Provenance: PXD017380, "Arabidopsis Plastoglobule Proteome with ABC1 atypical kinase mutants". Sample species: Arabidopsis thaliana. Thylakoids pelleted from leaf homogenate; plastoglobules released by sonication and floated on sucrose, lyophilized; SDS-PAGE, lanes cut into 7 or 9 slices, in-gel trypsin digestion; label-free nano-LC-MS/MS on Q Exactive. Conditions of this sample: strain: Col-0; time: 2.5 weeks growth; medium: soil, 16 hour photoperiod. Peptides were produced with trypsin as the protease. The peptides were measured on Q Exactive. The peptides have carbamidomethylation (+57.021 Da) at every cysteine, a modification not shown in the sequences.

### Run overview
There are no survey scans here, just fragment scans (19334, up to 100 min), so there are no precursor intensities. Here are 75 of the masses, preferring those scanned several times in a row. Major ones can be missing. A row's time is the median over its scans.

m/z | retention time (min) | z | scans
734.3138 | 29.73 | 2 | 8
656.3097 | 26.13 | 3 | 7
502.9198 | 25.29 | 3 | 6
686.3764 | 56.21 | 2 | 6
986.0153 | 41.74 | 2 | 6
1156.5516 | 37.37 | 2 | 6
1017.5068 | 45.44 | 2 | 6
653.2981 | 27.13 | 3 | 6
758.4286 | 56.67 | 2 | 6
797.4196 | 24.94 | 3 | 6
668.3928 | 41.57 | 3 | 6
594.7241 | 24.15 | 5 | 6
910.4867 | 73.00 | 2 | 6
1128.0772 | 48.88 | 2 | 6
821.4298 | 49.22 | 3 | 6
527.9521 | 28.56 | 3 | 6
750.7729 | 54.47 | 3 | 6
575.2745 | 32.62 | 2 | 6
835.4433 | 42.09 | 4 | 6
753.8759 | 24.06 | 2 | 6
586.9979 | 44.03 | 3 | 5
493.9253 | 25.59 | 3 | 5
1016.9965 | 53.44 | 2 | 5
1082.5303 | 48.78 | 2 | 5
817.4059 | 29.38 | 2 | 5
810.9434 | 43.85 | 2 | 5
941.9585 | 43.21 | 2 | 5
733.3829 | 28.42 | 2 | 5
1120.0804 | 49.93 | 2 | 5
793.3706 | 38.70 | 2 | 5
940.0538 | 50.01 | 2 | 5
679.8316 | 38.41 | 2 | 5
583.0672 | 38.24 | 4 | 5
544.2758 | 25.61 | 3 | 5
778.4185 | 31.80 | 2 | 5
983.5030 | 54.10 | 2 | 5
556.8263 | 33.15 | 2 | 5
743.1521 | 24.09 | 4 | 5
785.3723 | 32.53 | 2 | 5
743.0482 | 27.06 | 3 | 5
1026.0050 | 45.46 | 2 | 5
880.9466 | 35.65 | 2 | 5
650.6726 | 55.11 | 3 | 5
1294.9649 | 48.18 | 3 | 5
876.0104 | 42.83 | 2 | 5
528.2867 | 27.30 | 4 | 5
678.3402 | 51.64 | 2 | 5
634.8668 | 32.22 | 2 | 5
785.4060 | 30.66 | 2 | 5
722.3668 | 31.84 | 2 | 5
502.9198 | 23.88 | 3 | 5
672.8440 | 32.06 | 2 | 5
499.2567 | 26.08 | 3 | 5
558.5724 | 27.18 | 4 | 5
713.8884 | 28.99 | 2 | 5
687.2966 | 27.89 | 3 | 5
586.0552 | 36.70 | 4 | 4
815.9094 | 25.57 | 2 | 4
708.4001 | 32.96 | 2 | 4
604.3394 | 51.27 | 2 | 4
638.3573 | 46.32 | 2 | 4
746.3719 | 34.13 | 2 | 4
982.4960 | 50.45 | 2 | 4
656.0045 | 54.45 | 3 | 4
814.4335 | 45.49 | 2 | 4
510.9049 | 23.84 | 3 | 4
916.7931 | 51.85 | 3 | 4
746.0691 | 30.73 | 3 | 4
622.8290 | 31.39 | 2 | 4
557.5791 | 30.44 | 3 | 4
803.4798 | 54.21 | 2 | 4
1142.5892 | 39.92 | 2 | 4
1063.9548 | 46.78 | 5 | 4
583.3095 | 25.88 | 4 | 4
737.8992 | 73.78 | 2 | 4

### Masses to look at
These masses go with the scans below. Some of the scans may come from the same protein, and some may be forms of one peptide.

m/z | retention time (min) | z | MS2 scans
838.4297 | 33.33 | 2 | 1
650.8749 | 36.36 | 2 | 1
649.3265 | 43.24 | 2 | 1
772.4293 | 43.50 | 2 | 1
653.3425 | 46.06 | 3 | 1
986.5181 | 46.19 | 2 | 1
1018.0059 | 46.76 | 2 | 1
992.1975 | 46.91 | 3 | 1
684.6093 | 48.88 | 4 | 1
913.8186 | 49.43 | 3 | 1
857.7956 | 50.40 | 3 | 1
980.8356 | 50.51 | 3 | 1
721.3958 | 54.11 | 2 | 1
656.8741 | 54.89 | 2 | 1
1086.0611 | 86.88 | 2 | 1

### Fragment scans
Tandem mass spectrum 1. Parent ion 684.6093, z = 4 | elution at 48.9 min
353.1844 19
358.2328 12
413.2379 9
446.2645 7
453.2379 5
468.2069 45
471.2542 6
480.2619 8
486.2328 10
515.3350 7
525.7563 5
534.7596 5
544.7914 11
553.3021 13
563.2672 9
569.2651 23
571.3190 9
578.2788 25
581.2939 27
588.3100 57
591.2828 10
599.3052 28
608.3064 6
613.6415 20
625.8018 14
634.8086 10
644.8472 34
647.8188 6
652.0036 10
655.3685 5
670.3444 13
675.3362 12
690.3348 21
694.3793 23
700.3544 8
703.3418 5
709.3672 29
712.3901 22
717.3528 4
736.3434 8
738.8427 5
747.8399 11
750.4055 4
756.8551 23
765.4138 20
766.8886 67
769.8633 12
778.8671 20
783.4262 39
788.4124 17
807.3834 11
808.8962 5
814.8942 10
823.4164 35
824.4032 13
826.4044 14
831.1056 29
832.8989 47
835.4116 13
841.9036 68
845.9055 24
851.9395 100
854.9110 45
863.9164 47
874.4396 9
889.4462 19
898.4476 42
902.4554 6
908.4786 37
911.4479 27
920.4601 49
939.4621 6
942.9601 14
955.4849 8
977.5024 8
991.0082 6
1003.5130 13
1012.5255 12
Annotation: b(3)-18 (353.1844), y(6)^2 (358.2328), int(DIIA) (413.2379), y(4) (446.2645), b(4)-18 (468.2069), y(8)-18^2 (471.2542), y(8)^2 (480.2619), y(9)^2 (544.7914), b(5)-18 (581.2939), y(10)^2 (588.3100), b(5) (599.3052), y(11)^2 (644.8472), y(18)^3 (675.3362), b(6)-18 (694.3793), y(12)-18^2 (700.3544), y(12)^2 (709.3672), b(6) (712.3901), b(7)-18 (765.4138), y(13)-18^2 (769.8633), y(13)^2 (778.8671), b(7) (783.4262), y(14)-18^2 (826.4044), y(14)^2 (835.4116), y(15)-18^2 (854.9110), y(15)^2 (863.9164), y(16)-18^2 (911.4479), y(16)^2 (920.4601), y(18)-18^2 (1003.5130), y(18)^2 (1012.5255)
Proposed sequence: ELQDIIAILGLDELSEEDRLTVAR plus an aluminium ion in place of three protons (+23.958 Da), site not determined, 90%

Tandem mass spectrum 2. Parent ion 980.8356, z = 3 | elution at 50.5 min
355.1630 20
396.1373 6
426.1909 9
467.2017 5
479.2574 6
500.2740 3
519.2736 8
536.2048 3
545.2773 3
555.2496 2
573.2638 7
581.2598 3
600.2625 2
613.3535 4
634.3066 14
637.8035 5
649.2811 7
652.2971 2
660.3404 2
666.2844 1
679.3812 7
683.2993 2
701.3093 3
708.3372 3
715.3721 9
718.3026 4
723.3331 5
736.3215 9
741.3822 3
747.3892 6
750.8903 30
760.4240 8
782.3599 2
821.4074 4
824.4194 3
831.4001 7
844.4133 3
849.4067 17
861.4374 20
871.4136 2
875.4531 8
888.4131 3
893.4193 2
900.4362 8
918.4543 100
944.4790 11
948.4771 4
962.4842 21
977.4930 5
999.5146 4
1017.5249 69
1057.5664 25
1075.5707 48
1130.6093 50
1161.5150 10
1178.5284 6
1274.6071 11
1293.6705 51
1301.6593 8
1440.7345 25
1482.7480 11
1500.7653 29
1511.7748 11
Annotation: int(PEQ) (355.1630), y(5) (519.2736), int(PEQAF) (573.2638), b(6) (613.3535), y(6) (634.3066), y(7) (747.3892), b(7) (760.4240), y(8)-17 (844.4133), y(8) (861.4374), b(8) (875.4531), y(9)-18 (900.4362), y(9) (918.4543), b(9)-18 (944.4790), b(9) (962.4842), y(10)-18 (999.5146), y(10) (1017.5249), b(10)-18 (1057.5664), b(10) (1075.5707), y(11) (1130.6093), y(12) (1293.6705), b(12) (1301.6593), y(13) (1440.7345), b(14)-18 (1482.7480), b(14) (1500.7653), y(14) (1511.7748)
Proposed sequence: LILSGEFDSLPEQAFYLVGNIDEATAK, 99%

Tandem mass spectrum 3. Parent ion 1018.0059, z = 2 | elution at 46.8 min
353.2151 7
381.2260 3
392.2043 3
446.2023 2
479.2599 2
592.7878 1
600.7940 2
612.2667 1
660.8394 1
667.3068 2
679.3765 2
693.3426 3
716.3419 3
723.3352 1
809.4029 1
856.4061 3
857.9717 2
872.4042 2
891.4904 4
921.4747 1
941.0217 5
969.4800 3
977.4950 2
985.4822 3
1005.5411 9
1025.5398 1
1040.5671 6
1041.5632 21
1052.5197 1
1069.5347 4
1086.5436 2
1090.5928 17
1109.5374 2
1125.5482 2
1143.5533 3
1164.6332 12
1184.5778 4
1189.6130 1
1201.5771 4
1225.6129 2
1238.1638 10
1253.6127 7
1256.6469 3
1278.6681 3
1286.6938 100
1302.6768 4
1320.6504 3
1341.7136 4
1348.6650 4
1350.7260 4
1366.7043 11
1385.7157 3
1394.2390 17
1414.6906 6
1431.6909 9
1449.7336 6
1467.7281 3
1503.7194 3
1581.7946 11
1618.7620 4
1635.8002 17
Annotation: none
Proposed sequence: unidentified

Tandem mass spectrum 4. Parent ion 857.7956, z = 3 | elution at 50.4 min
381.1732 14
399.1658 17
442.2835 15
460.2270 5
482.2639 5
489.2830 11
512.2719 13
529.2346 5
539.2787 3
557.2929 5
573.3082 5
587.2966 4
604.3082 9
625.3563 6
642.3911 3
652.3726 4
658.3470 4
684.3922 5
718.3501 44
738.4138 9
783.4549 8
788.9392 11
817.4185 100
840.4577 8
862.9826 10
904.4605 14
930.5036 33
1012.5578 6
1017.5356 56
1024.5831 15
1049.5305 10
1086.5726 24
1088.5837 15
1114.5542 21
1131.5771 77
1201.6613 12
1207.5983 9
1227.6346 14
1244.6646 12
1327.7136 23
Annotation: b(5)-18 (482.2639), y(4) (489.2830), b(6)-18 (539.2787), b(6) (557.2929), y(5) (604.3082), b(7)-18 (652.3726), y(6) (718.3501), y(7) (817.4185), y(8) (930.5036), y(9) (1017.5356), b(11) (1086.5726), y(10)-17 (1114.5542), y(10) (1131.5771), y(11)-17 (1227.6346), y(11) (1244.6646), b(14) (1327.7136)
Proposed sequence: VGELTGLLTSDLGALNSIVNDNISR, 99%

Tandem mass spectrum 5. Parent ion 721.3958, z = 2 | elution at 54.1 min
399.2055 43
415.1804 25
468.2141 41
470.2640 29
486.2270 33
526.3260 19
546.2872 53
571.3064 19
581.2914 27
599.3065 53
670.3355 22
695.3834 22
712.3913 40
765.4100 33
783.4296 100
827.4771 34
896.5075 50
Relative to scan 1, the neutral mass is about 1293.63 Da lighter. Shared peaks include that scan's b(5), b(6) and b(7).
Annotation: y(4)-18 (415.1804), b(4)-18 (468.2141), int(LQDI) (470.2640), b(4) (486.2270), y(5) (546.2872), b(5)-18 (581.2914), b(5) (599.3065), b(6) (712.3913), b(7)-18 (765.4100), b(7) (783.4296), b(8) (896.5075)
Proposed sequence: ELQDIIAILGLDE, 90%

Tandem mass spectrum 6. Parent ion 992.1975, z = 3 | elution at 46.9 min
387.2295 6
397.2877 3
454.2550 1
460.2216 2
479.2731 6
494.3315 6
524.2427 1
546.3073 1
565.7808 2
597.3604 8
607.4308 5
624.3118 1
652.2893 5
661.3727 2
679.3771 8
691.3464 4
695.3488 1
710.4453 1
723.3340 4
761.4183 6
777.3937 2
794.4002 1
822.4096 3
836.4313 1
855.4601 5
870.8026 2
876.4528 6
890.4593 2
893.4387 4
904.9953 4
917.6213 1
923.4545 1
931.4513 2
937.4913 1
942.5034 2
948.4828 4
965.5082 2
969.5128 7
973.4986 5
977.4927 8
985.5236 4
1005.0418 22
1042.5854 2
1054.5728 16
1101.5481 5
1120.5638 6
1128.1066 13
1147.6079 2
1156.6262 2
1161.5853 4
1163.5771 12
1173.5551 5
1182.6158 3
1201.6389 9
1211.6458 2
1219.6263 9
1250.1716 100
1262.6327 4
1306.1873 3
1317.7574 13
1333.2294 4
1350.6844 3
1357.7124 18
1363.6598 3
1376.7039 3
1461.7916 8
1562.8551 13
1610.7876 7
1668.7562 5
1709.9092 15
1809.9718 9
Annotation: y(7)^2 (387.2295), int(SQPF) (460.2216), int(PFFVAE) (691.3464), y(16)^2 (855.4601), y(17)^2 (904.9953), b(8)-18 (948.4828), y(18)^2 (969.5128), y(19)^2 (1005.0418), y(20)^2 (1054.5728), b(20)^2 (1101.5481), y(21)^2 (1128.1066), y(22)^2 (1201.6389), y(23)^2 (1250.1716), y(12) (1317.7574), y(25)^2 (1357.7124), y(14) (1461.7916), y(15) (1562.8551), y(16) (1709.9092)
Proposed sequence: FLSQPFFVAEVFTGSPGKYVGLAE[Methyl]TIR, 60%; or FLSQPFFVAEVFTGSPGK[Methyl]YVGLAETIR, 15%; or FLSQPFFVAEVFTGSPGKYVGLAETIR[Methyl], 5%; or something unlisted, 20%

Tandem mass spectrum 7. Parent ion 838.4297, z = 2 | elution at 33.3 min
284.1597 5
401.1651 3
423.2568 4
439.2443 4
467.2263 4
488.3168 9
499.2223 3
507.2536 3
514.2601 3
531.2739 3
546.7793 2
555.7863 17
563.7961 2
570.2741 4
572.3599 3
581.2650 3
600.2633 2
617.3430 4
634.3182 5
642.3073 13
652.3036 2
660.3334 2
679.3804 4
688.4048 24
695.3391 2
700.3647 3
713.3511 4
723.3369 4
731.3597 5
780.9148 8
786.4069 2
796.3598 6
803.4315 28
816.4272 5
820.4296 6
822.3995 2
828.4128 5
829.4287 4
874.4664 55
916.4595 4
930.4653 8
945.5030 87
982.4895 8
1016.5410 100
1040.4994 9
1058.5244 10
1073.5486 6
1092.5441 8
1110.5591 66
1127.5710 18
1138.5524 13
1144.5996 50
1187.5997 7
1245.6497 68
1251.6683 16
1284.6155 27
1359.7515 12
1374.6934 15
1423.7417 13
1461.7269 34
Annotation: b(3)-18 (284.1597), y(4) (488.3168), y(11)-18^2 (563.7961), b(6)-18 (642.3073), y(6) (688.4048), b(7)-18 (713.3511), b(7) (731.3597), y(7)-17 (786.4069), y(7) (803.4315), precursor-18^2 (829.4287), y(8) (874.4664), y(9) (945.5030), y(10) (1016.5410), y(11)-17 (1127.5710), y(11) (1144.5996), y(12) (1245.6497), y(13) (1374.6934), y(14) (1461.7269)
Proposed sequence: LTSETQAAADAELISR, 99%
Likely interfering peptide: DYNPEQNEDNVLAR, 2+, precursor 838.88. Ions: y(7) (816.4272), y(8) (930.4653), y(9) (1058.5244), y(11) (1284.6155)

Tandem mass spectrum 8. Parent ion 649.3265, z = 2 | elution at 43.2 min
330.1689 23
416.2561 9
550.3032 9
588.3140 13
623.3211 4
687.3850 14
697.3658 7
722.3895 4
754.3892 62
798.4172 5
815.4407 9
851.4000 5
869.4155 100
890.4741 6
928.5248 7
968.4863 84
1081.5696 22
Annotation: b(3) (330.1689), y(4) (550.3032), y(5) (697.3658), y(6) (754.3892), y(7)-18 (851.4000), y(7) (869.4155), y(8) (968.4863), y(9) (1081.5696)
Proposed sequence: TDIVDGFFLDR, 99%

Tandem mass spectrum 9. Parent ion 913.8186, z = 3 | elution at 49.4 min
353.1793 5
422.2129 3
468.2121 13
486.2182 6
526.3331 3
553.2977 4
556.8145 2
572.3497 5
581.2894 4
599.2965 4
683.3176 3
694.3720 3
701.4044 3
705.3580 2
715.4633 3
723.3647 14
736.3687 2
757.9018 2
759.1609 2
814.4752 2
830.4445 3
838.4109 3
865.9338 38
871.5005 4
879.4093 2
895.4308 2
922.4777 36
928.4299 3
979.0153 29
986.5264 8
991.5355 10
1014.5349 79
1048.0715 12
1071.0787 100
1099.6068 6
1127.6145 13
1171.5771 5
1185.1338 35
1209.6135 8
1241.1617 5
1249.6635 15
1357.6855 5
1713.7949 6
Annotation: b(3)-18 (353.1793), b(4)-18 (468.2121), b(4) (486.2182), b(5)-18 (581.2894), b(5) (599.2965), b(6)-18 (694.3720), y(6) (715.4633), y(12)^2 (723.3647), y(15)^2 (865.9338), y(16)^2 (922.4777), y(17)^2 (979.0153), y(18)^2 (1014.5349), y(19)^2 (1071.0787), y(20)^2 (1127.6145), y(21)^2 (1185.1338)
Proposed sequence: ELQDIIAILGLDELS[Formyl]EEDRLTVAR, 30%; or something unlisted, 70%

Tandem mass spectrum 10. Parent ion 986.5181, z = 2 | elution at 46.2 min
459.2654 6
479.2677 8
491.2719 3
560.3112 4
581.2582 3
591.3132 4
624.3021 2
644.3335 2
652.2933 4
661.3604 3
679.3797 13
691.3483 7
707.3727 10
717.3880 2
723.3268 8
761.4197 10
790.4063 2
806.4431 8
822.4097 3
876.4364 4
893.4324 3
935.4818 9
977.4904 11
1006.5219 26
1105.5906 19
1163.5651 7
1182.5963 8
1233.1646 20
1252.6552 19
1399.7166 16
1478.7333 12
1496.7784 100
Annotation: none
Proposed sequence: unidentified

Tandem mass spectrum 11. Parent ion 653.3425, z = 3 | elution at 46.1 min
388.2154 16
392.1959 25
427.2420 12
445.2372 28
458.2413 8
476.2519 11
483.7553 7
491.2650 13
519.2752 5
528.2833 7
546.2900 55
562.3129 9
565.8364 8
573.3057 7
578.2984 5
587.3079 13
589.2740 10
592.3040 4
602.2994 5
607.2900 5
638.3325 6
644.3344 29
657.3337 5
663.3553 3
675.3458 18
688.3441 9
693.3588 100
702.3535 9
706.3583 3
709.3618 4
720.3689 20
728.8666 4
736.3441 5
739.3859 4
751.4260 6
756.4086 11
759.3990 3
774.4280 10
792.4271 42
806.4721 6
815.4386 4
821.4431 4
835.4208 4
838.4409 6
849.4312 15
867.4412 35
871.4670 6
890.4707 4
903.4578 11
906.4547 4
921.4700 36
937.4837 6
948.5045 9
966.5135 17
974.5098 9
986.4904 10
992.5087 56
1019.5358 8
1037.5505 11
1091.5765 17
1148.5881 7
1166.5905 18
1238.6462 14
Annotation: int(PFF) (392.1959), y(5) (445.2372), b(4)-18 (458.2413), b(4) (476.2519), int(PFFV) (491.2650), y(6)-18 (528.2833), y(6) (546.2900), b(5) (573.3057), y(7)-18 (675.3458), y(7) (693.3588), b(6) (720.3689), y(8) (792.4271), y(16)^2 (849.4312), b(7) (867.4412), y(9)-18 (903.4578), y(9) (921.4700), b(8)-18 (948.5045), b(8) (966.5135), y(10) (992.5087), b(9)-18 (1019.5358), b(9) (1037.5505), y(11) (1091.5765), b(10)-18 (1148.5881), b(10) (1166.5905), y(12) (1238.6462)
Proposed sequence: FLSQPFFVAEVFTGSPGK, 99%

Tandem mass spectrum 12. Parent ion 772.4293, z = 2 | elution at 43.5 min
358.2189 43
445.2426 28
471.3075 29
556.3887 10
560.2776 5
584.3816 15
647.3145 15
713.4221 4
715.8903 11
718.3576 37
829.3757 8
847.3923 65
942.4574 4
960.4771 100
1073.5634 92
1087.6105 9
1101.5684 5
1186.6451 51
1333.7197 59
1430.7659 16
Annotation: b(3) (358.2189), a(5) (556.3887), y(6) (560.2776), b(5) (584.3816), y(7) (647.3145), int(PFLLLE) (713.4221), y(14)^2 (715.8903), y(8) (718.3576), y(9)-18 (829.3757), y(9) (847.3923), y(10)-18 (942.4574), y(10) (960.4771), y(11) (1073.5634), y(12) (1186.6451), y(13) (1333.7197), y(14) (1430.7659)
Proposed sequence: IPFLLLEASDGVGGR, 99%

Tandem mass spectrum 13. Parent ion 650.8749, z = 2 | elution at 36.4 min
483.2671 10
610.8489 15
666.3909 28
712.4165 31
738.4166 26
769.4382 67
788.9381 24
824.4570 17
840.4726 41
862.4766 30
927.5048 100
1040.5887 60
Annotation: y(6) (712.4165), y(7) (769.4382), y(8) (840.4726), y(9) (927.5048), y(10) (1040.5887)
Proposed sequence: LFLSAGPNVNIR, 90%

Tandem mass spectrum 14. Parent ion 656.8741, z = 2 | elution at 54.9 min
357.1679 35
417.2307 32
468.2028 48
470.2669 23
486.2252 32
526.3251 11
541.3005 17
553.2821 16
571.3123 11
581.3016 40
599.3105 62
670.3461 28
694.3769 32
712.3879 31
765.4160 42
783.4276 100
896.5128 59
Relative to scan 5, this peptide measures about 129.04 Da lighter. The peaks in common include scan 5's b(4), b(5), b(6), b(7) and b(8).
Annotation: y(4) (417.2307), b(4)-18 (468.2028), b(4) (486.2252), a(5) (571.3123), b(5)-18 (581.3016), b(5) (599.3105), b(6)-18 (694.3769), b(6) (712.3879), b(7)-18 (765.4160), b(7) (783.4276), b(8) (896.5128)
Proposed sequence: ELQDIIAILGLD, 90%

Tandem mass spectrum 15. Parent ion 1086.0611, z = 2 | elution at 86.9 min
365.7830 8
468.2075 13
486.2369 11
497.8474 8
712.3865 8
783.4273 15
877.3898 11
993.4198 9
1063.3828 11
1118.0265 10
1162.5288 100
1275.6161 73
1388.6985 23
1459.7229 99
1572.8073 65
Relative to scan 5, this peptide measures about 729.33 Da heavier. Shared peaks include that scan's b(6) and b(7). Moved by the same mass: that scan's y(5) to 1275.6161 (y(11) here).
Annotation: b(4)-18 (468.2075), b(6) (712.3865), b(7) (783.4273), y(7) (877.3898), y(10) (1162.5288), y(11) (1275.6161), y(12) (1388.6985), y(13) (1459.7229), y(14) (1572.8073)
Proposed sequence: ELQDIIAILGLDELSEEDR, 90%

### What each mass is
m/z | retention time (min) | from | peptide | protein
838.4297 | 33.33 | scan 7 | LTSETQAAADAELISR | MFP1
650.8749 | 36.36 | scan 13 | LFLSAGPNVNIR | ABCB28
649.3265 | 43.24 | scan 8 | TDIVDGFFLDR | FAD/NAD(P)-binding oxidoreductase family protein (Q9SF45)
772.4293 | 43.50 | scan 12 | IPFLLLEASDGVGGR | FAD/NAD(P)-binding oxidoreductase family protein (Q9SF45)
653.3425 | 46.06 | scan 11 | FLSQPFFVAEVFTGSPGK | atpB
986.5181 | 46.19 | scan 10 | unassigned | -
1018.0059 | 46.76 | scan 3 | unassigned | -
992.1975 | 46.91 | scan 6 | FLSQPFFVAEVFTGSPGKYVGLAE[Methyl]TIR (uncertain) | atpB, if the peptide is right
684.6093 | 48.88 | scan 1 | ELQDIIAILGLDELSEEDRLTVAR with an aluminium ion in place of three protons (+23.958 Da); the site is not settled | atpB
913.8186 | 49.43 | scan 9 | ELQDIIAILGLDELS[Formyl]EEDRLTVAR (only a guess) | atpB, if the peptide is right
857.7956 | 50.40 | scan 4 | VGELTGLLTSDLGALNSIVNDNISR | ABCB28
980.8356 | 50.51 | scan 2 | LILSGEFDSLPEQAFYLVGNIDEATAK | atpB
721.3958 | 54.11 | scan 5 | ELQDIIAILGLDE | atpB
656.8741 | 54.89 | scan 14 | ELQDIIAILGLD | atpB
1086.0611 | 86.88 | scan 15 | ELQDIIAILGLDELSEEDR | atpB

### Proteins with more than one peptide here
- Scans 1, 2, 5, 11, 14 and 15: 6 peptides of ATP synthase subunit beta, chloroplastic (atpB, P19366). These scans cover residues 400-423, 430-447 and 460-486 of its 498 residues. Scans 6 and 9 may belong here too.
- Scans 4 and 13: 2 peptides of ABC transporter B family member 28 (ABCB28, Q8LPQ6). These scans cover residues 202-226 and 434-445 of its 714 residues.
- Scans 8 and 12: 2 peptides of FAD/NAD(P)-binding oxidoreductase family protein (F11F8_15, Q9SF45). These scans cover residues 70-84 and 87-97 of its 477 residues.